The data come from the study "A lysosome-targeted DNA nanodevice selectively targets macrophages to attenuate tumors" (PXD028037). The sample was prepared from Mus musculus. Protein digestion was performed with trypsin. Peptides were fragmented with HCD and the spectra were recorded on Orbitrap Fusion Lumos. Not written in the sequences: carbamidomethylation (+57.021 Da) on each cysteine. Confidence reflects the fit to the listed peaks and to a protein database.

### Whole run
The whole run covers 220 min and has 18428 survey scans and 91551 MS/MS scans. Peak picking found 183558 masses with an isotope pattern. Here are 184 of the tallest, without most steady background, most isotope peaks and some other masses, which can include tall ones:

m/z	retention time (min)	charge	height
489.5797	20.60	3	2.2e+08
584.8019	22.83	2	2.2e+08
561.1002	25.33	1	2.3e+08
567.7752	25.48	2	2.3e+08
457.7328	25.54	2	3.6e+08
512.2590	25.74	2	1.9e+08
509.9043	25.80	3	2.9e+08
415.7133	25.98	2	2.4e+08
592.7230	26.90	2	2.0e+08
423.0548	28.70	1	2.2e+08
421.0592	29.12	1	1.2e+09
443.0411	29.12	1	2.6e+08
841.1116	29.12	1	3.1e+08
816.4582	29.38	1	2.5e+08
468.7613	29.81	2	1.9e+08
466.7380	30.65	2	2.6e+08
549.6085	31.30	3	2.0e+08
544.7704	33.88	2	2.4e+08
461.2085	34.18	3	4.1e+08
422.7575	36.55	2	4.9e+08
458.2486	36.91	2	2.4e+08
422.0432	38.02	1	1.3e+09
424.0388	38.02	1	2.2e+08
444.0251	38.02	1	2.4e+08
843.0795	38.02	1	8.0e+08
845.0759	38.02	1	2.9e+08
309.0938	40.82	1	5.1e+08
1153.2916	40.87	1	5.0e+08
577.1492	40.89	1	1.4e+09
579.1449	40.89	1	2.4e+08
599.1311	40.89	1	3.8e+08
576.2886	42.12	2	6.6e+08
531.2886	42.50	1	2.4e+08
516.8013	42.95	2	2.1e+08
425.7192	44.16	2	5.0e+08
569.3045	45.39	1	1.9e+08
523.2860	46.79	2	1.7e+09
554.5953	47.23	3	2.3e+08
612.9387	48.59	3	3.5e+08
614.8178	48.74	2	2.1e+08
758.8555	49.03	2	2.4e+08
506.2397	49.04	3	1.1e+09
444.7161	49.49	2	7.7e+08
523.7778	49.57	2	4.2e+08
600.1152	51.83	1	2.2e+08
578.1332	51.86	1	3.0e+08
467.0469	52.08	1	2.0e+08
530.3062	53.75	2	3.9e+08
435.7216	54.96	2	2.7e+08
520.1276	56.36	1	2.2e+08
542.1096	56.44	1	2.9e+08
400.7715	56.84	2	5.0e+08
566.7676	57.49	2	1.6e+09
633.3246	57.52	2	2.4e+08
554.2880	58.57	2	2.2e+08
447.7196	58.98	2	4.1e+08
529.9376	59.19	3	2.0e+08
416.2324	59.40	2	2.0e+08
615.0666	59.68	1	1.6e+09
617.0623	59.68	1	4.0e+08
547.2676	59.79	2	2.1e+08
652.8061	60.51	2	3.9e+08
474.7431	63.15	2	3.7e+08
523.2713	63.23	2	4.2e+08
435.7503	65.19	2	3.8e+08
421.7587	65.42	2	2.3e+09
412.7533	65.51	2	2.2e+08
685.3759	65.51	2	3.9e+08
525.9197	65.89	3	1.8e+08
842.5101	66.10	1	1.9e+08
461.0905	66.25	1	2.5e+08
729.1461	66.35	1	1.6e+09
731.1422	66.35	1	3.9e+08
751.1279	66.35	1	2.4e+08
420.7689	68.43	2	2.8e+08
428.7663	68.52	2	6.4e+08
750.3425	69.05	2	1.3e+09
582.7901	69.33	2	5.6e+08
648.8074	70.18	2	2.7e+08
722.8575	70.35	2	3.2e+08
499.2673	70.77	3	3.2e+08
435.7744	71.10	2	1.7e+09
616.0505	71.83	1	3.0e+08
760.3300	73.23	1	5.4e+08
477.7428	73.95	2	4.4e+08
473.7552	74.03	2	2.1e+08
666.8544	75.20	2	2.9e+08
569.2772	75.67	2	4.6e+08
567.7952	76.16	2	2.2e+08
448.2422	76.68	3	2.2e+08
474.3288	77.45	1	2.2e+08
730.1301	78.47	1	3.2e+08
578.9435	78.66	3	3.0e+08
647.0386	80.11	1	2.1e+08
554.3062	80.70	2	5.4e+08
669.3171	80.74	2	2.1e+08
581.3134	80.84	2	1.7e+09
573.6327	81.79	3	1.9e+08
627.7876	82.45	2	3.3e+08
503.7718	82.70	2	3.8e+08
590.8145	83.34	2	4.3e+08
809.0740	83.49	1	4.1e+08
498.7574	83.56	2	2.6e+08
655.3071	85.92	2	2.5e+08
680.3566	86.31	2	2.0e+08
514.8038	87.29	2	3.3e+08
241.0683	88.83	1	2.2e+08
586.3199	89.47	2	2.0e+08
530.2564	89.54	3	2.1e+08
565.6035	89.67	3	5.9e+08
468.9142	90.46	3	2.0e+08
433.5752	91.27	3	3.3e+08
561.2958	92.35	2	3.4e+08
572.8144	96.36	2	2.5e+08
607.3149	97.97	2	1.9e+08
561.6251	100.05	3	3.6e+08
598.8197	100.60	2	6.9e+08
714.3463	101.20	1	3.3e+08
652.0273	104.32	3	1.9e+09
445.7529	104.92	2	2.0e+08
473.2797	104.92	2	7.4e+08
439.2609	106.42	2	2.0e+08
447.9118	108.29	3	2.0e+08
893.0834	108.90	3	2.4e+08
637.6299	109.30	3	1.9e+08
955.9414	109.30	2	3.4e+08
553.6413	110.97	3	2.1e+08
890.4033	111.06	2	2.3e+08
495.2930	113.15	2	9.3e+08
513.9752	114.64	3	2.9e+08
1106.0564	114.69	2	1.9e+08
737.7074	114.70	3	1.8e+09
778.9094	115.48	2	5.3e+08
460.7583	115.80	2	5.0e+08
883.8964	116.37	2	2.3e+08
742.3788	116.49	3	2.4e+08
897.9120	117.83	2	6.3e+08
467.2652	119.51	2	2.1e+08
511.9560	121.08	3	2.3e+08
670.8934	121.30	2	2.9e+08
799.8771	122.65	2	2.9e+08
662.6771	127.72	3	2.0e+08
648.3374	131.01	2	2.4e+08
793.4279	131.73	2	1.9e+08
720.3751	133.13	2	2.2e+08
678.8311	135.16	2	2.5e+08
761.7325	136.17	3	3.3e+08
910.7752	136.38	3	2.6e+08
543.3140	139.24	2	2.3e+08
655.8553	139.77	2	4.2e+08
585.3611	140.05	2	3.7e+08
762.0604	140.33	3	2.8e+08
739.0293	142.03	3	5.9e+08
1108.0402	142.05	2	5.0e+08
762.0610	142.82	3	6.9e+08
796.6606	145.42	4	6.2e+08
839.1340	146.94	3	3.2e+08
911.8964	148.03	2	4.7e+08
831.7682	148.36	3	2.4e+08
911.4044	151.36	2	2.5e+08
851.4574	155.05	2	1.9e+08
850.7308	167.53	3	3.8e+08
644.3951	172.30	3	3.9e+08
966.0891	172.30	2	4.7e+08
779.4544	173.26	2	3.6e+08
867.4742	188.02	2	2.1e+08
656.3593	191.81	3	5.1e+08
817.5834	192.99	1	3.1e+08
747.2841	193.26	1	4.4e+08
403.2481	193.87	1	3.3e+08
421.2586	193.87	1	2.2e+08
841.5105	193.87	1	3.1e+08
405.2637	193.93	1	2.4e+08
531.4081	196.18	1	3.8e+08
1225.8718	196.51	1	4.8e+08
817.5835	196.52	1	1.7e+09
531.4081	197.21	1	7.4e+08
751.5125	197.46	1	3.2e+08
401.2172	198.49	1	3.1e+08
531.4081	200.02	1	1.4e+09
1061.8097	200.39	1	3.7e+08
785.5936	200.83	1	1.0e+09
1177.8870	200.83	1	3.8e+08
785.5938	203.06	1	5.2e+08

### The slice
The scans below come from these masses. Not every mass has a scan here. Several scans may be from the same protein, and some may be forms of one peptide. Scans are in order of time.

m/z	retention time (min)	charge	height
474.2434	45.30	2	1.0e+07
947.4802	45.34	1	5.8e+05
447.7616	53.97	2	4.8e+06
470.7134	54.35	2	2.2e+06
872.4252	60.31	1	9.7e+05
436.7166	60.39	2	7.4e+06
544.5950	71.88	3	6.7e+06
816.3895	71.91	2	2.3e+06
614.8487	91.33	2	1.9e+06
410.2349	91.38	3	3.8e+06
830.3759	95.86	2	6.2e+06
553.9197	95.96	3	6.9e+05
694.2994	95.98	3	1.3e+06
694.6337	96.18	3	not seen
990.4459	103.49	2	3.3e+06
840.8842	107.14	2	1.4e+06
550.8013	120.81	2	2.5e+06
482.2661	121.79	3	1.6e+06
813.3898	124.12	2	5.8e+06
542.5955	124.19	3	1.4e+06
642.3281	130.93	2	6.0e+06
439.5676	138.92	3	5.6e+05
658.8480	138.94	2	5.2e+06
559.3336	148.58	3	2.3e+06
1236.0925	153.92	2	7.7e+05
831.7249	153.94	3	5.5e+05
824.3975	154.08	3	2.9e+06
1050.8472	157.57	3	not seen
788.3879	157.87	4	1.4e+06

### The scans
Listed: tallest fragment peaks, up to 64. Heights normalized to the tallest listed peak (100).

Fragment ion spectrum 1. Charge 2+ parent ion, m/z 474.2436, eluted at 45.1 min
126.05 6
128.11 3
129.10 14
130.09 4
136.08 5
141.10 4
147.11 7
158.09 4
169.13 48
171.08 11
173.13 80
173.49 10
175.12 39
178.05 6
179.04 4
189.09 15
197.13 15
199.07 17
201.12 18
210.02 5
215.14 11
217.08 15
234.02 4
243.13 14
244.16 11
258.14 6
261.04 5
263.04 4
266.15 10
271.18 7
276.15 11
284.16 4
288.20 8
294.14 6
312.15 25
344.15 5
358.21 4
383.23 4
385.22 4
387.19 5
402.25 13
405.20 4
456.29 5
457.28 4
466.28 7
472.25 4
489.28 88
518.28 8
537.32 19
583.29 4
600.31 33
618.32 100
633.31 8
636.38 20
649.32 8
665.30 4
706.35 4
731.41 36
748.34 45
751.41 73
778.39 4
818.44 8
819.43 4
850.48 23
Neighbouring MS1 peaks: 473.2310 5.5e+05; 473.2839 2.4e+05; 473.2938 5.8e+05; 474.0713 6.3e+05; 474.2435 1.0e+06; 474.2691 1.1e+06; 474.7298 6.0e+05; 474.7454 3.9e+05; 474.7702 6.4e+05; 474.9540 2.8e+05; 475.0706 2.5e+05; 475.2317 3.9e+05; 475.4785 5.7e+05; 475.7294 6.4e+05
Possible identities:
  ESLESNLR, probability 99%
From: a variant or close relative of Interferon-induced protein with tetratricopeptide repeats 2 (Ifit2, Q64112)
Explained peaks:
ion	m/z
y1-NH3+	158.09
y1+	175.12
a2+	189.09
b2-H2O+	199.07
LE-CO internal	215.14
b2+	217.08
LE internal	243.13
y2-NH3+	271.18
y2+	288.20
b3-H2O+	312.15
y3-NH3+	385.22
y3+	402.25
y4-NH3+	472.25
y4+	489.28
y5-H2O+	600.31
y5+	618.32
y6+	731.41
y7+	818.44
Probably mixed in: SIDDLEEK, 2+, precursor 474.73. Ions: y1+ 147.11, b2+ 201.12, y2+ 276.15, y3+ 405.20, y4+ 518.28, y5+ 633.31, y6+ 748.34

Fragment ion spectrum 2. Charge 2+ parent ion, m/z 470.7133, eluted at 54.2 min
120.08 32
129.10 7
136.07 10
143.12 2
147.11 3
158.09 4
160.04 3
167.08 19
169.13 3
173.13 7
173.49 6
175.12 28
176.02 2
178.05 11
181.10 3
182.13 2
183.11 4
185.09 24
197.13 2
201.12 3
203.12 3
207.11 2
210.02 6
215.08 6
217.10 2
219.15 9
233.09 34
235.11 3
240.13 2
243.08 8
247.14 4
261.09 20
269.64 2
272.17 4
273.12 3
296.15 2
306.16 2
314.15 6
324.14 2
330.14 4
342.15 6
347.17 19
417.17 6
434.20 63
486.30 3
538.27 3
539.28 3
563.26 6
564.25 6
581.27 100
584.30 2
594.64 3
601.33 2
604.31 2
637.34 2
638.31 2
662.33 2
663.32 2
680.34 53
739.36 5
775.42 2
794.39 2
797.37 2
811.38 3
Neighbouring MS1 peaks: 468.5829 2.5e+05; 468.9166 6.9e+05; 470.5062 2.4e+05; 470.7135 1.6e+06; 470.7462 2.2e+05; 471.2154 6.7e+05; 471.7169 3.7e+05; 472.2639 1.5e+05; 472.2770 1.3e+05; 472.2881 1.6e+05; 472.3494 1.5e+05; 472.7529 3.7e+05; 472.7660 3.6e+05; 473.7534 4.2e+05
Possible identities:
  EMVFSGDR, probability 99%
From: Interferon-induced protein with tetratricopeptide repeats 2 (Ifit2, Q64112)
Explained peaks:
ion	m/z
F immonium	120.08
y1-NH3+	158.09
y1+	175.12
FS-CO internal	207.11
FS-H2O internal	217.10
VF-CO internal	219.15
a2+	233.09
FS internal	235.11
b2-H2O+	243.08
VF internal	247.14
b2+	261.09
y2-NH3+	273.12
y3-NH3+	330.14
b3-H2O+	342.15
y3+	347.17
y4-NH3+	417.17
y4+	434.20
y5-H2O+	563.26
y5+	581.27
y6+	680.34
y7+	811.38

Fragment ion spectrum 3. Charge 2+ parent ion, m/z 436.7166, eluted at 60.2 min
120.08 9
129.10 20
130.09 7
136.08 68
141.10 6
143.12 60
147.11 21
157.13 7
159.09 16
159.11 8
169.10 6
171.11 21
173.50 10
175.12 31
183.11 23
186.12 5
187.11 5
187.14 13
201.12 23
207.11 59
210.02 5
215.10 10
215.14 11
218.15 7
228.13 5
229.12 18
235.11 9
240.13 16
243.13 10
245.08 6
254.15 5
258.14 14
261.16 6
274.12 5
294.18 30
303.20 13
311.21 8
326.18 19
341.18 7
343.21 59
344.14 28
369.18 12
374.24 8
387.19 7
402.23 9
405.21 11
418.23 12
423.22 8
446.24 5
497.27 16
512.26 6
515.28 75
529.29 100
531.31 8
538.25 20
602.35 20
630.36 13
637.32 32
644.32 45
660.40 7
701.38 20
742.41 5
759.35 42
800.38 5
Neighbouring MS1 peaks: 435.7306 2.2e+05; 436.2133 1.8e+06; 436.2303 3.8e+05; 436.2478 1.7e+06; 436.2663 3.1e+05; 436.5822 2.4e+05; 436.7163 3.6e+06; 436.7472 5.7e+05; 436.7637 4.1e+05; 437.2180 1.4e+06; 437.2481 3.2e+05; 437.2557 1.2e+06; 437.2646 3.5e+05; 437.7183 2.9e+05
Possible identities:
  LDDWPAR, probability 99%
From: Interferon-induced protein with tetratricopeptide repeats 2 (Ifit2, Q64112)
Explained peaks:
ion	m/z
W immonium	159.09
y1+	175.12
a2+	201.12
b2+	229.12
y3-NH3+	326.18
y3+	343.21
b3+	344.14
y4-NH3+	512.26
y4+	529.29
y5+	644.32
y6+	759.35
Probably mixed in: AYVDEFK, 2+, precursor 436.21. Ions: y1+ 147.11, b2+ 235.11, y2+ 294.18, y3+ 423.22, y4+ 538.25, y5+ 637.32, y6+ 800.38

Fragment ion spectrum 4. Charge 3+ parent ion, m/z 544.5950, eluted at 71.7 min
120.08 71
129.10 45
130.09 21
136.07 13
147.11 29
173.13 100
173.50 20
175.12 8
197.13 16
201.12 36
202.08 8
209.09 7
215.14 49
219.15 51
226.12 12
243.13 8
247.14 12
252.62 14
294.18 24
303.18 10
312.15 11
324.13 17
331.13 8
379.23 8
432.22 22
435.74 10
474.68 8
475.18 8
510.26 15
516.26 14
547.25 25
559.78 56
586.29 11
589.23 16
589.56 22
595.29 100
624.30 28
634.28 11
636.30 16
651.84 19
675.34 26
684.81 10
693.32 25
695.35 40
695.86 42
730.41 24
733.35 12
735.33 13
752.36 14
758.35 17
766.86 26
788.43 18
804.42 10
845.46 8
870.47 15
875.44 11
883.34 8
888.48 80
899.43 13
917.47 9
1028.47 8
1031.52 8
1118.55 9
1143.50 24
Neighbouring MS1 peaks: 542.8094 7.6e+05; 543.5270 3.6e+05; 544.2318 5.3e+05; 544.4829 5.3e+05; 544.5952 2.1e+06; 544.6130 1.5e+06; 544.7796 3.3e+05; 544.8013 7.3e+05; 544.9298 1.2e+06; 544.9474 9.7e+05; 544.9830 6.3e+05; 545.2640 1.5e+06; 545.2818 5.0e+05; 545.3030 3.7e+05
Possible identities:
  VFNKDEFQNSEFK, probability 99%
From: Interferon-induced protein with tetratricopeptide repeats 2 (Ifit2, Q64112)
Explained peaks:
ion	m/z
F immonium	120.08
y1-H2O+	129.10
y1-NH3+	130.09
y1+	147.11
a2+	219.15
b2+	247.14
y2+	294.18
NSE internal	331.13
y4+	510.26
y5+	624.30
y10++	636.30
y11-NH3++	684.81
y11++	693.32
b6+	733.35
y6-NH3+	735.33
y6+	752.36
y12-NH3++	758.35
y12++	766.86
y7+	899.43
y8+	1028.47
y9+	1143.50
Probably mixed in: ELSLASNELKDEGAR, 3+, precursor 544.61. Ions: y1+ 175.12, b2+ 243.13, y3+ 303.18, y4+ 432.22, y5+ 547.25, y6+ 675.34, y7+ 788.43, y8+ 917.47, y9+ 1031.52, y10+ 1118.55

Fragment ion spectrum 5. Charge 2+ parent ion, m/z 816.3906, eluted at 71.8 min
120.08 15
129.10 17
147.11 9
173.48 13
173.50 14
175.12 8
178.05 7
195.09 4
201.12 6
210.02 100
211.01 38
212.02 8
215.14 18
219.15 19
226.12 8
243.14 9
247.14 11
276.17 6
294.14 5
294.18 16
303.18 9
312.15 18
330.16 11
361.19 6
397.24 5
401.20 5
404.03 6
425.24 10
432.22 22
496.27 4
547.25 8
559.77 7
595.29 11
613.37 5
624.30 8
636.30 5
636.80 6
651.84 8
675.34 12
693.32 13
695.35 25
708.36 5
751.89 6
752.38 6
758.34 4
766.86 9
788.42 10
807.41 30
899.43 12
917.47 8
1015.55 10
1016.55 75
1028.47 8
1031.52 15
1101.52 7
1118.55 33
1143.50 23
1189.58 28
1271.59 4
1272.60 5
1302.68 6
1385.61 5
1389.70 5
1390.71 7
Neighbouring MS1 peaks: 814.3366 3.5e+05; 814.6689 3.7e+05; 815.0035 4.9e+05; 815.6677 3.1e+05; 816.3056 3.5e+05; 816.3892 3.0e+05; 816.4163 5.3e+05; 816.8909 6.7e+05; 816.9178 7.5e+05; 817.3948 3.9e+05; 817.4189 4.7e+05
Same neutral mass as scan 4, in a different charge state and at about the same time. Recurring here: scan 4's y2+, y5+, y7+, y8+, y9+, y10++, y11++ and y12++.
Possible identities:
  VFNKDEFQNSEFK, probability 99%
From: Interferon-induced protein with tetratricopeptide repeats 2 (Ifit2, Q64112)
Explained peaks:
ion	m/z
F immonium	120.08
y1-H2O+	129.10
y1+	147.11
a2+	219.15
b2+	247.14
y2+	294.18
b3+	361.19
y5+	624.30
y10++	636.30
y10++ iso1	636.80
y11++	693.32
y12-NH3++	758.34
y12++	766.86
y7+	899.43
y8+	1028.47
y9+	1143.50
y10+	1271.59
y10+ iso1	1272.60
y11+	1385.61
Probably mixed in: ELSLASNELKDEGAR, 2+, precursor 816.42. Ions: y1+ 175.12, y3+ 303.18, b3+ 330.16, y4+ 432.22, y5+ 547.25, y6+ 675.34, y7+ 788.42, y8+ 917.47, y10+ 1118.55, y11+ 1189.58, y13+ 1389.70

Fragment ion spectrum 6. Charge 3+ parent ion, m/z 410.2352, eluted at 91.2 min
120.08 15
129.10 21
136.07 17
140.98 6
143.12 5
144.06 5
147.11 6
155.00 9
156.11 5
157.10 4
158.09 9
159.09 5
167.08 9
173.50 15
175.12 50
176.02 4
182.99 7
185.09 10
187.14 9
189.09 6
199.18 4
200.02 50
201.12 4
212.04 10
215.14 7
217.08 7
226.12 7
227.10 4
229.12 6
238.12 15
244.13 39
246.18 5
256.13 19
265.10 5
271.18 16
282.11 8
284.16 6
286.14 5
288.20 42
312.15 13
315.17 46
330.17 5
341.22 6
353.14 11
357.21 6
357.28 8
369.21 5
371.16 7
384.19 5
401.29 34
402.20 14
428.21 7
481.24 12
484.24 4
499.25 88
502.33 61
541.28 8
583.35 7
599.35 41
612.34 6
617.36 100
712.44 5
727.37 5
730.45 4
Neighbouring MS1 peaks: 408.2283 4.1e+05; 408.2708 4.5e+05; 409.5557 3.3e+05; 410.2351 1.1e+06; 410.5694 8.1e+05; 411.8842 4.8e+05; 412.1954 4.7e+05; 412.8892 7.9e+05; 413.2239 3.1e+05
Possible identities:
  KDPSAIDTLLR, probability 99%
From: Interferon-induced protein with tetratricopeptide repeats 2 (Ifit2, Q64112)
Explained peaks:
ion	m/z
PS-CO internal	157.10
y1-NH3+	158.09
PS-H2O internal	167.08
y1+	175.12
PS internal	185.09
TL-CO internal	187.14
DT-CO internal	189.09
ID-CO internal	201.12
TL internal	215.14
DT internal	217.08
b2-H2O+	226.12
b2-NH3+	227.10
ID internal	229.12
PSA-H2O internal	238.12
b2+	244.13
PSA internal	256.13
y2-NH3+	271.18
y2+	288.20
IDT-H2O internal	312.15
IDT internal	330.17
y6-NH3++	357.21
PSAI internal	369.21
DPSA internal	371.16
y3+	401.29
b4+	428.21
b5-H2O+	481.24
PSAID internal	484.24
b5+	499.25
y4+	502.33
y5-H2O+	599.35
b6+	612.34
y5+	617.36
y6-H2O+	712.44
b7+	727.37
y6+	730.45

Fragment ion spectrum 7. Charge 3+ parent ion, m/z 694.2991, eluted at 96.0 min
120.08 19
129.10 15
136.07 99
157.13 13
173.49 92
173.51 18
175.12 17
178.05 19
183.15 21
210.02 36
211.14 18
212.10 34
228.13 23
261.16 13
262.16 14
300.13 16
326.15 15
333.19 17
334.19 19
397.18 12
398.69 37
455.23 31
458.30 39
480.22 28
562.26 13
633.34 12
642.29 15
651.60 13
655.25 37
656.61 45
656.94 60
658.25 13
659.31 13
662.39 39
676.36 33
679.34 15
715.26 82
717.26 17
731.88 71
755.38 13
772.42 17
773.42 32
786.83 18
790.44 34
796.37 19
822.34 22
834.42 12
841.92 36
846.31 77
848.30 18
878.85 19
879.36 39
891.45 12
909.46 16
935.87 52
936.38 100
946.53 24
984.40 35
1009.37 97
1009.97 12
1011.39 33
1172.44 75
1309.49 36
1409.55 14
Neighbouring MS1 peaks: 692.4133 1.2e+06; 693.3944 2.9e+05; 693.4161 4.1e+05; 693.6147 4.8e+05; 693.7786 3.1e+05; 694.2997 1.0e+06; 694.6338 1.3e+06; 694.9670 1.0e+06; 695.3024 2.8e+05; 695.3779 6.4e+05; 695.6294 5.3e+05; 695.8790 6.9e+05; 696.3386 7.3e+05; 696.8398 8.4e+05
Possible identities:
  LPNNAYVHYYMGCCYR, probability 99%
From: Interferon-induced protein with tetratricopeptide repeats 2 (Ifit2, Q64112)
Explained peaks:
ion	m/z
Y immonium	136.07
y1+	175.12
a2+	183.15
b2+	211.14
NNA internal	300.13
PNN internal	326.15
PNNA internal	397.18
b8++	455.23
y9++	655.25
y15+++	656.61
y15+++ iso1	656.94
y4+	658.25
PNNAYV internal	659.31
y5+	715.26
b7-NH3+	755.38
y6+	846.31
y13++	878.85
y13++ iso1	879.36
b8-H2O+	891.45
b8+	909.46
y14++	935.87
y14++ iso1	936.38
y15++	984.40
y7+	1009.37
y8+	1172.44
y9+	1309.49

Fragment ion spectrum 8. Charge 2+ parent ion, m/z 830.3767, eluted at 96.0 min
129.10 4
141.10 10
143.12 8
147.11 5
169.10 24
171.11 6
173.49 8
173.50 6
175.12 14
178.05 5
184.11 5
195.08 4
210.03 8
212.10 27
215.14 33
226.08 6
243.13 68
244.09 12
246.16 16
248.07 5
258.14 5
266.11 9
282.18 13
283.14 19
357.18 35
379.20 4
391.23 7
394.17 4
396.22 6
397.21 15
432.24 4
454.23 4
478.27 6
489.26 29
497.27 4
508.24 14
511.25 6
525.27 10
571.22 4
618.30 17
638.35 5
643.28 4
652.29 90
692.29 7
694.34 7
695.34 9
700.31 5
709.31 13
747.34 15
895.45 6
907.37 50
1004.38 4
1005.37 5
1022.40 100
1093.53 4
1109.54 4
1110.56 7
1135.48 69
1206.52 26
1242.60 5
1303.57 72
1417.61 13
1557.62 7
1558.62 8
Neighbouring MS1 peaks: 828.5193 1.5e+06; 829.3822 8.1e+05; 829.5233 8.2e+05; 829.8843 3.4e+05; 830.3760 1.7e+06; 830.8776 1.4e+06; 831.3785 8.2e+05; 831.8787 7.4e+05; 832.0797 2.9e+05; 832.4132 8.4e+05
Possible identities:
  IENPALDCEEGWAR, probability 99%
From: Interferon-induced protein with tetratricopeptide repeats 2 (Ifit2, Q64112)
Explained peaks:
ion	m/z
PA-CO internal	141.10
PA internal	169.10
y1+	175.12
NP-CO internal	184.11
NP internal	212.10
a2+	215.14
EN-H2O internal	226.08
b2+	243.13
EN internal	244.09
y2+	246.16
PAL internal	282.18
NPA internal	283.14
b3+	357.18
NPAL internal	396.22
PALD internal	397.21
y3+	432.24
b4+	454.23
y4+	489.26
a5+	497.27
b5-NH3+	508.24
b5+	525.27
y5+	618.30
b6+	638.35
y11-H2O++	643.28
y11++	652.29
y12-H2O++	700.31
y12++	709.31
y6+	747.34
y7+	907.37
y8-H2O+	1004.38
y8-NH3+	1005.37
y8+	1022.40
y9+	1135.48
y10+	1206.52
y11+	1303.57
y12+	1417.61
Probably mixed in: GISCMNTTVSESPFK, 2+, precursor 829.38. Ions: y1+ 147.11, b2+ 171.11, b3+ 258.14, y3+ 391.23, y4+ 478.27, y6+ 694.34, y10+ 1109.54

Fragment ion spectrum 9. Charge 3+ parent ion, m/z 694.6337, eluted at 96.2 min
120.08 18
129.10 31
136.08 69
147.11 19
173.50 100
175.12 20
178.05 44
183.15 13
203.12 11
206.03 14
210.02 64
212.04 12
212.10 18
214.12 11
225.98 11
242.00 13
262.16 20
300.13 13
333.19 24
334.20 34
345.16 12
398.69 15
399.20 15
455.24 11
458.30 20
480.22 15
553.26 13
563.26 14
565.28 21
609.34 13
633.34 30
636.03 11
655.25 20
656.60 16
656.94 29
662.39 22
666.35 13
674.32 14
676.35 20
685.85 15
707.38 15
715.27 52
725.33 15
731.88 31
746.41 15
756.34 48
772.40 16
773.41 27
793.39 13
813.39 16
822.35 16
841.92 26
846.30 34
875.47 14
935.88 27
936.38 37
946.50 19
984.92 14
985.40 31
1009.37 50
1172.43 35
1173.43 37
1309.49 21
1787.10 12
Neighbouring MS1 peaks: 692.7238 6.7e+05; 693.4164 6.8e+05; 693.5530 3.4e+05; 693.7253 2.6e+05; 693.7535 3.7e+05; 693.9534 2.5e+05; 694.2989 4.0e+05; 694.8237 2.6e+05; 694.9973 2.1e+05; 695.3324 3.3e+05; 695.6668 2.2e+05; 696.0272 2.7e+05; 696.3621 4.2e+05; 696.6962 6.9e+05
Possible identities:
  LPNNAYVHYYMGCCYR selected as M+1, probability 90%
From: Interferon-induced protein with tetratricopeptide repeats 2 (Ifit2, Q64112)
Explained peaks:
ion	m/z
Y immonium	136.08
y1+	175.12
a2+	183.15
NNA internal	300.13
b8++	455.24
YVHY internal	563.26
y9++	655.25
y15+++	656.60
y15+++ iso1	656.94
y5+	715.27
b7+	772.40
b7+ iso1	773.41
y6+	846.30
y14++	935.88
y14++ iso1	936.38
y7+	1009.37
y8+	1172.43
y8+ iso1	1173.43
y9+	1309.49

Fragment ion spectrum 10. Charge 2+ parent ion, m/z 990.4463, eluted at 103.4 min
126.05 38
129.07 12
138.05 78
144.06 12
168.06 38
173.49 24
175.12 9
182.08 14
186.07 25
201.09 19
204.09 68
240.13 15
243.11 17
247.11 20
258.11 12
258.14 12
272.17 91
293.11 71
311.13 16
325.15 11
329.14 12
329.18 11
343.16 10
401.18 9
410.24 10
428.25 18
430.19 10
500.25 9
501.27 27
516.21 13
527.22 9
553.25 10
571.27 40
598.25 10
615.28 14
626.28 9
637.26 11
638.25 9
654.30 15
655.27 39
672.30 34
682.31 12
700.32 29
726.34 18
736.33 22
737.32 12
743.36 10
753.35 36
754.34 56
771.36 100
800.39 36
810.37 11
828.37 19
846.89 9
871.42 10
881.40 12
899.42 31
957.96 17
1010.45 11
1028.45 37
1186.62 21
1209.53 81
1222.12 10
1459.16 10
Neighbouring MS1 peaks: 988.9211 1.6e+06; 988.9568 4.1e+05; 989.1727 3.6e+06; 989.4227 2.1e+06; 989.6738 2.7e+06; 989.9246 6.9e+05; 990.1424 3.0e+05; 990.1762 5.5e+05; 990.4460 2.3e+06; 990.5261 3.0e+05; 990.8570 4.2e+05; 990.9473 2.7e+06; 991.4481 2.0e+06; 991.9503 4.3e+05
Possible identities:
  GVDSANQVPSASLDEAGAEY, probability 90%
From: a variant or close relative of Interferon-induced protein with tetratricopeptide repeats 2 (Ifit2, Q64112)
Explained peaks:
ion	m/z
y1+	182.08
EAG internal	258.11
y2-H2O+	293.11
y2+	311.13
EAGA internal	329.14
PSAS internal	343.16
SANQ internal	401.18
b5+	430.19
b6-NH3+	527.22
PSASLD internal	571.27
b7-NH3+	655.27
b7+	672.30
b8-H2O+	753.35
b8-NH3+	754.34
b8+	771.36
y12+	1209.53

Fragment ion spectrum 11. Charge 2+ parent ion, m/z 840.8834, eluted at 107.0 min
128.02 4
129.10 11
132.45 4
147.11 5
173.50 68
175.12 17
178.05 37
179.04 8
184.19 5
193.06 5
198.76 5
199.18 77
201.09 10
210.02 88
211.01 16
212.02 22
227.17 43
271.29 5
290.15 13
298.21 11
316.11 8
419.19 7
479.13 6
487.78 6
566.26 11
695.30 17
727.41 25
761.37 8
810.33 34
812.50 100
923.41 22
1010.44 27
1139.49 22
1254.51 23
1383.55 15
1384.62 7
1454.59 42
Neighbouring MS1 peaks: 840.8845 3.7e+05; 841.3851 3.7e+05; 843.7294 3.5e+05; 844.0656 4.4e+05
Possible identities:
  LIAEDESLDEFEDR, probability 99%
From: Interferon-induced protein with tetratricopeptide repeats 2 (Ifit2, Q64112)
Explained peaks:
ion	m/z
y1+	175.12
a2+	199.18
AE internal	201.09
b2+	227.17
y2+	290.15
b3+	298.21
AED internal	316.11
y3+	419.19
y4+	566.26
y5+	695.30
y6+	810.33
y7+	923.41
y8+	1010.44
y9+	1139.49
y10+	1254.51
y11+	1383.55
y12+	1454.59

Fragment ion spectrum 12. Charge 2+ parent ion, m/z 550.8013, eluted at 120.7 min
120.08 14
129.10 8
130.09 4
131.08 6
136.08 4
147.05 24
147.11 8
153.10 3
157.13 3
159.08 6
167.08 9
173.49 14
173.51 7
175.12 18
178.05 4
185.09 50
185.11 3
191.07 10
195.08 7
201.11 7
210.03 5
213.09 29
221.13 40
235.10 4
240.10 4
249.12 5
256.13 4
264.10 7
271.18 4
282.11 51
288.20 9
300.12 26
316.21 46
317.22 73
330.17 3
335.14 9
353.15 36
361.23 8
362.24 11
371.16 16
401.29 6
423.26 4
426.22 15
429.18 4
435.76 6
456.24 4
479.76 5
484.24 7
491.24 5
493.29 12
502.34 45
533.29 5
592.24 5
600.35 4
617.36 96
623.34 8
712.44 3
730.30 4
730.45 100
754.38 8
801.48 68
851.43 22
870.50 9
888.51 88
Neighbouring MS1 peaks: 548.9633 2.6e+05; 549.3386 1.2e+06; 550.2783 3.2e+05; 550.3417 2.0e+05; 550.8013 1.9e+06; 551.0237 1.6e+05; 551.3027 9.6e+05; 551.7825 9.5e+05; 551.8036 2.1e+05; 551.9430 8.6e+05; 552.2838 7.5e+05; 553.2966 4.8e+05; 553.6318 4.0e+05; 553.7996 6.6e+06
Against scan 6, this peptide measures about 128.10 Da lighter. Recurring here: that scan's y1+, y2+, y3+, y4+, y5+ and y6+. Shifted by that mass: scan 6's b4+ to 300.12 (b3+ here), b5+ to 371.16 (b4+ here), b6+ to 484.24 (b5+ here).
Possible identities:
  DPSAIDTLLR, probability 99%
From: Interferon-induced protein with tetratricopeptide repeats 2 (Ifit2, Q64112)
Explained peaks:
ion	m/z
SA-CO internal	131.08
SA internal	159.08
y1+	175.12
a2+	185.09
b2-H2O+	195.08
b2+	213.09
PSA internal	256.13
y2-NH3+	271.18
b3-H2O+	282.11
y2+	288.20
b3+	300.12
IDT internal	330.17
b4-H2O+	353.15
b4+	371.16
y3+	401.29
y8-H2O++	435.76
a5+	456.24
b5+	484.24
y9++	493.29
y4+	502.34
y5+	617.36
y6+	730.45
y7+	801.48
y8-H2O+	870.50
y8+	888.51

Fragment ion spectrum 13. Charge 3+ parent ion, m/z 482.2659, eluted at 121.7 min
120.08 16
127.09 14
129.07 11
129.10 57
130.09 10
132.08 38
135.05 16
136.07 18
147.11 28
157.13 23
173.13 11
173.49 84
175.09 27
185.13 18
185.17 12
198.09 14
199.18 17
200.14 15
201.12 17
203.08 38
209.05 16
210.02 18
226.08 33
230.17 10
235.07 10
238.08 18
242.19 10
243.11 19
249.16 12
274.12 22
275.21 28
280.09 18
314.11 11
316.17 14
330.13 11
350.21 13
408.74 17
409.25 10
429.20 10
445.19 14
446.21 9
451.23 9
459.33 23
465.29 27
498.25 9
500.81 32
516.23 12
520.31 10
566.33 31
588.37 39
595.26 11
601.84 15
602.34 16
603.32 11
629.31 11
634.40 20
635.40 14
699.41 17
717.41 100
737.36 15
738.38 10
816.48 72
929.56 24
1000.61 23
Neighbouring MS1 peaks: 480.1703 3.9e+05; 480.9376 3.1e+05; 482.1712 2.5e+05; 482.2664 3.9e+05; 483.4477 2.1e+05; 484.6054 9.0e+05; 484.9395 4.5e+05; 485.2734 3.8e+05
Possible identities:
  NQAMALVEEALKK, probability 99%
From: Interferon-induced protein with tetratricopeptide repeats 2 (Ifit2, Q64112)
Explained peaks:
ion	m/z
y1-H2O+	129.10
y1-NH3+	130.09
y1+	147.11
AL-CO internal	157.13
AM-CO internal	175.09
AL internal	185.13
AM internal	203.08
b2-NH3+	226.08
y4++	230.17
LK internal	242.19
b2+	243.11
AMA internal	274.12
y2+	275.21
MAL internal	316.17
EEA internal	330.13
y6-H2O++	350.21
y7++	408.74
VEEA internal	429.20
b4+	445.19
y4+	459.33
y8++	465.29
y9++	500.81
b5+	516.23
y10++	566.33
y5+	588.37
y11++	601.84
y11++ iso1	602.34
b6+	629.31
y6-H2O+	699.41
y6+	717.41
y7+	816.48
y8+	929.56
y9+	1000.61

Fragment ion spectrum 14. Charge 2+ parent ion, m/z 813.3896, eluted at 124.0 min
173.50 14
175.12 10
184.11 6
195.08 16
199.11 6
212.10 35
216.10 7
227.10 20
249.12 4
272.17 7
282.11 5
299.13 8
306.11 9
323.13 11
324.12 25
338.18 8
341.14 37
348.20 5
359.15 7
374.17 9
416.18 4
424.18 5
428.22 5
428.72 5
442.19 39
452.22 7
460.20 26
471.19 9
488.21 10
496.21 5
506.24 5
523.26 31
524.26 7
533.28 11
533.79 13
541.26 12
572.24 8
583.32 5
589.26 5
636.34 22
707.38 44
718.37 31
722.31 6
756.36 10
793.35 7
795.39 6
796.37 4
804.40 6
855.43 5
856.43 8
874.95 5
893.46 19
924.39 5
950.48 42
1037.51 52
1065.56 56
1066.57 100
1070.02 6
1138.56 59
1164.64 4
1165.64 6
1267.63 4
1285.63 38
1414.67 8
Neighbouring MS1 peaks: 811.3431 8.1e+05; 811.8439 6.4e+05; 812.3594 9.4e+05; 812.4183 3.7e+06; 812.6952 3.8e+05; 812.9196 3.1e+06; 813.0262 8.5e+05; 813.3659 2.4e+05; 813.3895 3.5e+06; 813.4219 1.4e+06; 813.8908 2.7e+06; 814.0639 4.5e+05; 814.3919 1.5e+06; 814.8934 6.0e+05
Possible identities:
  NPEFTSGWAIANYR, probability 99%
From: a variant or close relative of Interferon-induced protein with tetratricopeptide repeats 2 (Ifit2, Q64112)
Explained peaks:
ion	m/z
y1+	175.12
a2+	184.11
b2-NH3+	195.08
PE-CO internal	199.11
b2+	212.10
PE internal	227.10
FT internal	249.12
b3-H2O+	323.13
b3-NH3+	324.12
y2+	338.18
b3+	341.14
PEF internal	374.17
y3+	452.22
b4-NH3+	471.19
b4+	488.21
y4-NH3+	506.24
y4+	523.26
b5-NH3+	572.24
b5+	589.26
y5+	636.34
y6+	707.38
y13++	756.36
y7+	893.46
y8+	950.48
y9+	1037.51
y10+	1138.56
y11-H2O+	1267.63
y11+	1285.63
y12+	1414.67

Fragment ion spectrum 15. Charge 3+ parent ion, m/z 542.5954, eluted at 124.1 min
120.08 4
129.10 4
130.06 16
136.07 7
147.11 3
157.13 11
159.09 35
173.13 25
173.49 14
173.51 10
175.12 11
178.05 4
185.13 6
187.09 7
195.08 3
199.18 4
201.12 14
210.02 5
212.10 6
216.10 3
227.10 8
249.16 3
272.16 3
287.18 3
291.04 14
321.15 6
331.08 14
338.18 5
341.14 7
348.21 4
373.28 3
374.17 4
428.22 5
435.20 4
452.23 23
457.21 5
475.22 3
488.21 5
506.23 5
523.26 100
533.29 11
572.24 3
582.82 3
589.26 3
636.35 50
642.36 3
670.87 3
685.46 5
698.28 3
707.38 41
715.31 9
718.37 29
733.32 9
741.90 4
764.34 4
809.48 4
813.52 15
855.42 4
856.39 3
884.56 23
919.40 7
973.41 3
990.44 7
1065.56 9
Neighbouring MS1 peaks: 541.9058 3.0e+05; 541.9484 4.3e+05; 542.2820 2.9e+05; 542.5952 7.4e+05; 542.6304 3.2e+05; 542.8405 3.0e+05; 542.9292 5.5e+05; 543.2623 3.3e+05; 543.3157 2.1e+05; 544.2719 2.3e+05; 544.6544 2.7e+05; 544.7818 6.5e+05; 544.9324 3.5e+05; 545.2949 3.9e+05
The same neutral mass as scan 14, in a different charge state and at about the same time. The peaks in common include scan 14's b4+, b5+, y1+, y2+, y3+, y4+, y5+ and y6+.
Possible identities:
  NPEFTSGWAIANYR, probability 99%
From: a variant or close relative of Interferon-induced protein with tetratricopeptide repeats 2 (Ifit2, Q64112)
Explained peaks:
ion	m/z
F immonium	120.08
Y immonium	136.07
AI-CO internal	157.13
W immonium	159.09
y1+	175.12
AI internal	185.13
b2-NH3+	195.08
b2+	212.10
PE internal	227.10
y2-NH3+	321.15
y2+	338.18
b3+	341.14
PEF internal	374.17
y3-NH3+	435.20
y3+	452.23
PEFT internal	475.22
b4+	488.21
y4-NH3+	506.23
y4+	523.26
b5-NH3+	572.24
b5+	589.26
y5+	636.35
y6+	707.38
b7-H2O+	715.31
b7+	733.32
b8+	919.40
b9-NH3+	973.41
b9+	990.44

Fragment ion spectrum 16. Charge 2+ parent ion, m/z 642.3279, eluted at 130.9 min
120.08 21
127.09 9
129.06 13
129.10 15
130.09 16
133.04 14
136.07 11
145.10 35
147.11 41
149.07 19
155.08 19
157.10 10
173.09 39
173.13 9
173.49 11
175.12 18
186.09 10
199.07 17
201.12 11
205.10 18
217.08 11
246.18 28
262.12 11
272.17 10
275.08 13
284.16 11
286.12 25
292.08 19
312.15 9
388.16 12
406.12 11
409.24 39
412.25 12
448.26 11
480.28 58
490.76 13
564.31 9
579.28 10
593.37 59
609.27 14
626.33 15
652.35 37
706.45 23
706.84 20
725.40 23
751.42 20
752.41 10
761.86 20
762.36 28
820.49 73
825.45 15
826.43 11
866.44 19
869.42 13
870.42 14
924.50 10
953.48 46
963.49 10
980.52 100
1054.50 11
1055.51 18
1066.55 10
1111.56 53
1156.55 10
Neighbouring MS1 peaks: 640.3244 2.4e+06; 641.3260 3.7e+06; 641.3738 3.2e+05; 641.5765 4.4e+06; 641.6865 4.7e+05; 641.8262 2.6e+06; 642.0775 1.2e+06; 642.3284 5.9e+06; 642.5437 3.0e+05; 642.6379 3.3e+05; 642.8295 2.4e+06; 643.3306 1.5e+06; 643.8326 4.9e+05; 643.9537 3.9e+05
Possible identities:
  ATMCNILAYVK, probability 99%
From: Interferon-induced protein with tetratricopeptide repeats 2 (Ifit2, Q64112)
Explained peaks:
ion	m/z
y1-H2O+	129.10
y1-NH3+	130.09
C(cam) immonium	133.04
Y immonium	136.07
a2+	145.10
y1+	147.11
b2-H2O+	155.08
b2+	173.09
y2+	246.18
CN internal	275.08
b3-H2O+	286.12
MC internal	292.08
CNI internal	388.16
MCN internal	406.12
y3+	409.24
NILA internal	412.25
y4+	480.28
y8++	490.76
y5+	593.37
y6+	706.45
y7+	820.49
y8-NH3+	963.49
y8+	980.52
y9+	1111.56
Probably mixed in: AGAPPGLFNVVQGGAATGQFLCHHR, 4+, precursor 641.33. Ions: b2+ 129.06, y1+ 175.12, b7+ 564.31, y6+ 869.42, b10+ 924.50, y8+ 1054.50

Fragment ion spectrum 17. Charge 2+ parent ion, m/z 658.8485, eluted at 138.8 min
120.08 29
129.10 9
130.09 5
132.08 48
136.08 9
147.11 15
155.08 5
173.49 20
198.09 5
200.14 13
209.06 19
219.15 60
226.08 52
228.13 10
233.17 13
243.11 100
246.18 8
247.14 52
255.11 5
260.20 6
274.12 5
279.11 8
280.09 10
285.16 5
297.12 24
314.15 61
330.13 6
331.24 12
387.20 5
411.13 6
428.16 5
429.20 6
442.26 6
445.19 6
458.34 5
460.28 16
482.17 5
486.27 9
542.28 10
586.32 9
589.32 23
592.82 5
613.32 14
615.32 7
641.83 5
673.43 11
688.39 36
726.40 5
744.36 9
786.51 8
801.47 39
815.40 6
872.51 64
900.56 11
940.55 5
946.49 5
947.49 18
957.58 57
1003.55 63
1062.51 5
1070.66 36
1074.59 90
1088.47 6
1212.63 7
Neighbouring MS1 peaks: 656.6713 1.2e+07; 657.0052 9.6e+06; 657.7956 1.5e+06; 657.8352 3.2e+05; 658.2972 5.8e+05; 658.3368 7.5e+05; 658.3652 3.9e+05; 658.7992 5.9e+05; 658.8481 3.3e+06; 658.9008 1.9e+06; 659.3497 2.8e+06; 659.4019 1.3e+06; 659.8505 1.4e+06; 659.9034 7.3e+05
Relative to scan 13, this peptide measures about 128.09 Da lighter. Recurring here: scan 13's b2+, b4+ and y1+. Shifted by that mass: scan 13's y4+ to 331.24 (y3+ here), y5+ to 460.28 (y4+ here), y6+ to 589.32 (y5+ here), y7+ to 688.39 (y6+ here), y8+ to 801.47 (y7+ here).
Possible identities:
  NQAMALVEEALK, probability 99%
From: Interferon-induced protein with tetratricopeptide repeats 2 (Ifit2, Q64112)
Explained peaks:
ion	m/z
y1-H2O+	129.10
y1-NH3+	130.09
y1+	147.11
b2-NH3+	226.08
b2+	243.11
y2+	260.20
AMA internal	274.12
b3-NH3+	297.12
b3+	314.15
EEA internal	330.13
y3+	331.24
b4-NH3+	428.16
VEEA internal	429.20
y4-H2O+	442.26
b4+	445.19
y4+	460.28
y5+	589.32
y11-H2O++	592.82
y6+	688.39
y7+	801.47
y8+	872.51
y9+	1003.55
y10+	1074.59
Probably mixed in: VFIGNLNTLVVK, 2+, precursor 658.90. Ions: y2+ 246.18, b2+ 247.14, y4+ 458.34, y6+ 673.43, y7+ 786.51, y8+ 900.56, y9+ 957.58, y10+ 1070.66

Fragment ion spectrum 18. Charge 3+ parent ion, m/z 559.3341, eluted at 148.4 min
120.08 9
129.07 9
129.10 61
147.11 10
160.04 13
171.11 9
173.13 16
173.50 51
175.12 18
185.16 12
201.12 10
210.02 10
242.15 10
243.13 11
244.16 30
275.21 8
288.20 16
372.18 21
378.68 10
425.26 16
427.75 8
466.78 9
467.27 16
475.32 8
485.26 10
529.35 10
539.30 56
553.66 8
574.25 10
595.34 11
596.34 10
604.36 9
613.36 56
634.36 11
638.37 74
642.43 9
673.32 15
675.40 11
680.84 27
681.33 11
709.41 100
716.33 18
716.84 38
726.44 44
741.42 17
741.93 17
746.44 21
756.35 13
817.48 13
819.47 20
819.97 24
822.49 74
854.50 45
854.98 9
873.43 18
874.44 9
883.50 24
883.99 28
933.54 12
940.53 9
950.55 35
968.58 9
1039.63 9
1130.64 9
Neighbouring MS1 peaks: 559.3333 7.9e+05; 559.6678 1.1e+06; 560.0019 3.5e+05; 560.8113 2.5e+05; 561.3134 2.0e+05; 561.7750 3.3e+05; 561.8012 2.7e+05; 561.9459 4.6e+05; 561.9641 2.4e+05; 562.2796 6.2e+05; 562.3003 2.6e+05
Possible identities:
  KLEELIQLAVNHLR, probability 99%
From: Interferon-induced protein with tetratricopeptide repeats 2 (Ifit2, Q64112)
Explained peaks:
ion	m/z
AV internal	171.11
y1+	175.12
IQ internal	242.15
LE internal	243.13
y2+	288.20
LEE internal	372.18
y3+	425.26
b7++	427.75
y8-NH3++	467.27
LEEL internal	485.26
y4+	539.30
prec-NH3+++	553.66
b5-H2O+	595.34
b5+	613.36
y5+	638.37
y6+	709.41
b6+	726.44
y7+	822.49
b7+	854.50
y8+	950.55

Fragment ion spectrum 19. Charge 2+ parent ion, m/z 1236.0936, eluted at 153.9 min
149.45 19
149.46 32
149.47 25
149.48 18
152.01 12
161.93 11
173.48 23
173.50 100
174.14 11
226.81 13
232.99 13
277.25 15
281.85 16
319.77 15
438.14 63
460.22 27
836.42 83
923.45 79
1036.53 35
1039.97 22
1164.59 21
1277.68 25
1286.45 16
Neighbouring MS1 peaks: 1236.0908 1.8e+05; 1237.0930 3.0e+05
Possible identities:
  NYCIDSLEQAIQLSPDNTYVK, probability 90%
From: Interferon-induced protein with tetratricopeptide repeats 2 (Ifit2, Q64112)
Explained peaks:
ion	m/z
b3+	438.14
y7+	836.42
y8+	923.45
y9+	1036.53
y10+	1164.59
y11+	1277.68

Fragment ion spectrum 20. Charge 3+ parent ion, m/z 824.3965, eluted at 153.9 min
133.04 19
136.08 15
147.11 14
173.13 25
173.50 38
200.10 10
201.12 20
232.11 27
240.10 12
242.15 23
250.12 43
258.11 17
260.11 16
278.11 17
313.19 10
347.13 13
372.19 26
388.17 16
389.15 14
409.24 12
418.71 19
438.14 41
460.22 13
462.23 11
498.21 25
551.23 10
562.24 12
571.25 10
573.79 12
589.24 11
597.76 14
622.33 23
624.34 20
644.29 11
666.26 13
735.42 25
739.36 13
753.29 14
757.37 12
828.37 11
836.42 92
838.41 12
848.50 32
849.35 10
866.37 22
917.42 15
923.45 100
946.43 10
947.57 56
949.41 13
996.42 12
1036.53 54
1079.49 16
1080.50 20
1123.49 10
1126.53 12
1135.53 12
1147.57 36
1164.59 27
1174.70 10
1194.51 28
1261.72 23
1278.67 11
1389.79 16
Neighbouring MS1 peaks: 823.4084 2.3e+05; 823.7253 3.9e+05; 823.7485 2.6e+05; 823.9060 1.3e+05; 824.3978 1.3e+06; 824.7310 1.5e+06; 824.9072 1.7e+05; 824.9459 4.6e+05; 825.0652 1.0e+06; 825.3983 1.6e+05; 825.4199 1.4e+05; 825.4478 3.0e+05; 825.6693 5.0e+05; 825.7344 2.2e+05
Same neutral mass as scan 19, in a different charge state and at about the same time. Recurring here: scan 19's b3+, y7+, y8+, y9+ and y10+.
Possible identities:
  NYCIDSLEQAIQLSPDNTYVK, probability 99%
From: Interferon-induced protein with tetratricopeptide repeats 2 (Ifit2, Q64112)
Explained peaks:
ion	m/z
C(cam) immonium	133.04
Y immonium	136.08
y1+	147.11
SL-CO internal	173.13
QA internal	200.10
SL internal	201.12
EQ-H2O internal	240.10
IQ internal	242.15
a2+	250.12
EQ internal	258.11
b2-H2O+	260.11
b2+	278.11
QAI internal	313.19
CID internal	389.15
y3+	409.24
y7++	418.71
b3+	438.14
y8++	462.23
b4+	551.23
y10-H2O++	573.79
y5+	624.34
b5+	666.26
y6+	739.36
b6+	753.29
y7+	836.42
b7-NH3+	849.35
b7+	866.37
y8+	923.45
y9+	1036.53
b9+	1123.49
y10-NH3+	1147.57
y10+	1164.59
b10+	1194.51

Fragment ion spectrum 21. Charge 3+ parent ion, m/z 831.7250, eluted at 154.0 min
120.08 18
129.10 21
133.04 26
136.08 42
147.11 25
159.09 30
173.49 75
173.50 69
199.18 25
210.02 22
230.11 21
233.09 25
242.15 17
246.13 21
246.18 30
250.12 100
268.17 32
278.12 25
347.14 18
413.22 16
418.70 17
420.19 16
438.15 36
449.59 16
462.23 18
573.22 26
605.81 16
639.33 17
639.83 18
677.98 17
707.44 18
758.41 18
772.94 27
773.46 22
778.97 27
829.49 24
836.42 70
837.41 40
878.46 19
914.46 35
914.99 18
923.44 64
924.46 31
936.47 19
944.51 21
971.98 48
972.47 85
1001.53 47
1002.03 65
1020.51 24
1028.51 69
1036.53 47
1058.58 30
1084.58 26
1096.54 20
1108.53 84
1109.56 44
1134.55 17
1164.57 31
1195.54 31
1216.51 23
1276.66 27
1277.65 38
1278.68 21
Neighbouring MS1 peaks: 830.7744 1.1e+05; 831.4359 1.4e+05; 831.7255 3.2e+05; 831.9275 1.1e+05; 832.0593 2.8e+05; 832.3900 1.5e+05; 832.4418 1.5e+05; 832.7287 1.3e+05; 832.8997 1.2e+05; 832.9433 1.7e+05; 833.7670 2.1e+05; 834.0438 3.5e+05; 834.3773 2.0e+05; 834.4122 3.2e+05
Relative to scan 19, this peptide measures about 21.98 Da heavier. Shared peaks include scan 19's b3+, y7+, y8+ and y9+.
Possible identities:
  NYCIDSLEQAIQLSPDNTYVK with a sodium ion in place of a proton (+21.982 Da) (unlocalised), probability 90%
From: Interferon-induced protein with tetratricopeptide repeats 2 (Ifit2, Q64112)
Explained peaks:
ion	m/z
y1-H2O+	129.10
C(cam) immonium	133.04
Y immonium	136.08
y1+	147.11
y2+	246.18
a2+	250.12
b2+	278.12
b3+	438.15
y8++	462.23
y11++	639.33
y11++ iso1	639.83
y7+	836.42
y16++	914.46
y8+	923.44
y17++	971.98
y17++ iso1	972.47
y18++	1028.51
y9+	1036.53
y19++	1108.53
b10+	1216.51

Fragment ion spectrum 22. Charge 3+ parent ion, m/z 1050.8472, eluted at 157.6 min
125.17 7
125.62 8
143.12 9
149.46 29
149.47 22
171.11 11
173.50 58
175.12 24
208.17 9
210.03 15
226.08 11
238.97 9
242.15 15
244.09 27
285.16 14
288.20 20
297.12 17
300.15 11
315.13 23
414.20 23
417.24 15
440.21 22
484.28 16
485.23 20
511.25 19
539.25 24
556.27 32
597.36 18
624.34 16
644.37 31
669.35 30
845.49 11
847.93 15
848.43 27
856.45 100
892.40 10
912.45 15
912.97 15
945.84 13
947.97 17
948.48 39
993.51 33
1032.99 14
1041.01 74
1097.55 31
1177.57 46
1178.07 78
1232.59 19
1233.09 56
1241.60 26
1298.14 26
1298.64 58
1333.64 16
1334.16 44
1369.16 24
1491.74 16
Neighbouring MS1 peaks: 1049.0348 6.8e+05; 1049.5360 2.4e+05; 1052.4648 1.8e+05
Possible identities:
  GLNEAALQCLGEAEGFIQQQHPDQVEIR, probability 99%
From: Interferon-induced protein with tetratricopeptide repeats 2 (Ifit2, Q64112)
Explained peaks:
ion	m/z
a2+	143.12
b2+	171.11
y1+	175.12
NE-H2O internal	226.08
LQ internal	242.15
NE internal	244.09
b3+	285.16
y2+	288.20
NEA-H2O internal	297.12
LGE internal	300.15
NEA internal	315.13
b4+	414.20
y3+	417.24
PDQV internal	440.21
b5+	485.23
b6-NH3+	539.25
b6+	556.27
y5+	644.37
b7+	669.35
y14++	847.93
y14++ iso1	848.43
y7+	856.45
y15++	912.45
y16++	947.97
y8+	993.51
y18++	1041.01
y19++	1097.55
y20++	1177.57
y20++ iso1	1178.07
y10-NH3+	1232.59
y21-NH3++	1233.09
y21++	1241.60
y22++	1298.14
y22++ iso1	1298.64
y23++	1333.64
y24++	1369.16

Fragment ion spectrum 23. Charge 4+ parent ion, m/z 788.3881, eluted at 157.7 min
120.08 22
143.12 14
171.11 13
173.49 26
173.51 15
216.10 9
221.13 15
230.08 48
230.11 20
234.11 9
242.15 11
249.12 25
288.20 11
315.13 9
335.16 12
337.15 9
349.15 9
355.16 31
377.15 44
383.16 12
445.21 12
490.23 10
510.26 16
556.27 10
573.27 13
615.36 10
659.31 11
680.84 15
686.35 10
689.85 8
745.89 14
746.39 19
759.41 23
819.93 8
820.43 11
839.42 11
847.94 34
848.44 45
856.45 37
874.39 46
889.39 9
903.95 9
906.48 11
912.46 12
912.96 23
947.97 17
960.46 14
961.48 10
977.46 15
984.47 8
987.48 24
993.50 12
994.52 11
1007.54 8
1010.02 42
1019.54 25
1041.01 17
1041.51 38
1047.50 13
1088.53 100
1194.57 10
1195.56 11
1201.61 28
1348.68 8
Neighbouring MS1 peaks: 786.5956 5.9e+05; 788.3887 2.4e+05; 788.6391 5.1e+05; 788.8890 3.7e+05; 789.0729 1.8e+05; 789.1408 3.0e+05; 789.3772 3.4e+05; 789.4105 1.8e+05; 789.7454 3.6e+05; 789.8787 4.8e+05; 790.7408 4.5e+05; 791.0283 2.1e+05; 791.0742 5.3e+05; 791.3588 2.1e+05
Same neutral mass as scan 22, in a different charge state and at about the same time. The peaks in common include scan 22's b6+, y2+, y7+, y8+, y14++, y15++, y16++ and y18++.
Possible identities:
  GLNEAALQCLGEAEGFIQQQHPDQVEIR, probability 90%
From: Interferon-induced protein with tetratricopeptide repeats 2 (Ifit2, Q64112)
Explained peaks:
ion	m/z
F immonium	120.08
a2+	143.12
b2+	171.11
y2+	288.20
NEA internal	315.13
b6+	556.27
y11-NH3++	680.84
y12++	745.89
y12++ iso1	746.39
y7-NH3+	839.42
y14++	847.94
y14++ iso1	848.44
y7+	856.45
y15-NH3++	903.95
y15++	912.46
y15++ iso1	912.96
y16++	947.97
y8+	993.50
y18++	1041.01
y18++ iso1	1041.51
y19-H2O++	1088.53

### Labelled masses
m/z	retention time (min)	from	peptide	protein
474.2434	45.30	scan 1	ESLESNLR	a variant or close relative of Ifit2
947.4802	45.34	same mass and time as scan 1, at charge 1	ESLESNLR	a variant or close relative of Ifit2
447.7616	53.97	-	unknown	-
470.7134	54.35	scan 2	EMVFSGDR	Ifit2
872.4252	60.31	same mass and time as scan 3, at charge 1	LDDWPAR	Ifit2
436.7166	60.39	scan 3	LDDWPAR	Ifit2
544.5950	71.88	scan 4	VFNKDEFQNSEFK	Ifit2
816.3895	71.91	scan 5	VFNKDEFQNSEFK	Ifit2
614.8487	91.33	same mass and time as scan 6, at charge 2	KDPSAIDTLLR	Ifit2
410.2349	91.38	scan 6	KDPSAIDTLLR	Ifit2
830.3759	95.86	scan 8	IENPALDCEEGWAR	Ifit2
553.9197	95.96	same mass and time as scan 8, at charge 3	IENPALDCEEGWAR	Ifit2
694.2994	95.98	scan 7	LPNNAYVHYYMGCCYR	Ifit2
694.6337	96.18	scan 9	LPNNAYVHYYMGCCYR selected as M+1	Ifit2
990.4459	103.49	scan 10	GVDSANQVPSASLDEAGAEY	a variant or close relative of Ifit2
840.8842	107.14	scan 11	LIAEDESLDEFEDR	Ifit2
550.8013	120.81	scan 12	DPSAIDTLLR	Ifit2
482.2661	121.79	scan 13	NQAMALVEEALKK	Ifit2
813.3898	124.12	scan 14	NPEFTSGWAIANYR	a variant or close relative of Ifit2
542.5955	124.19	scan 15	NPEFTSGWAIANYR	a variant or close relative of Ifit2
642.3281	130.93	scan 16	ATMCNILAYVK	Ifit2
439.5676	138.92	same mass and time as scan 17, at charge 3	NQAMALVEEALK	Ifit2
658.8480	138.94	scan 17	NQAMALVEEALK	Ifit2
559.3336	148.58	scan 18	KLEELIQLAVNHLR	Ifit2
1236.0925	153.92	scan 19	NYCIDSLEQAIQLSPDNTYVK	Ifit2
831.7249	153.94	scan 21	NYCIDSLEQAIQLSPDNTYVK with a sodium ion in place of a proton (+21.982 Da) (unlocalised)	Ifit2
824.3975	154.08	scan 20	NYCIDSLEQAIQLSPDNTYVK	Ifit2
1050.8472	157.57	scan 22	GLNEAALQCLGEAEGFIQQQHPDQVEIR	Ifit2
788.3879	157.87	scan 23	GLNEAALQCLGEAEGFIQQQHPDQVEIR	Ifit2

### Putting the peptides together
- Scans 1, 2, 3, 4, 5, 6, 7, 8, 9, 10, 11, 12, 13, 14, 15, 16, 17, 18, 19, 20, 21, 22 and 23: 17 peptides of Interferon-induced protein with tetratricopeptide repeats 2 (Ifit2, Q64112) or of its close relatives.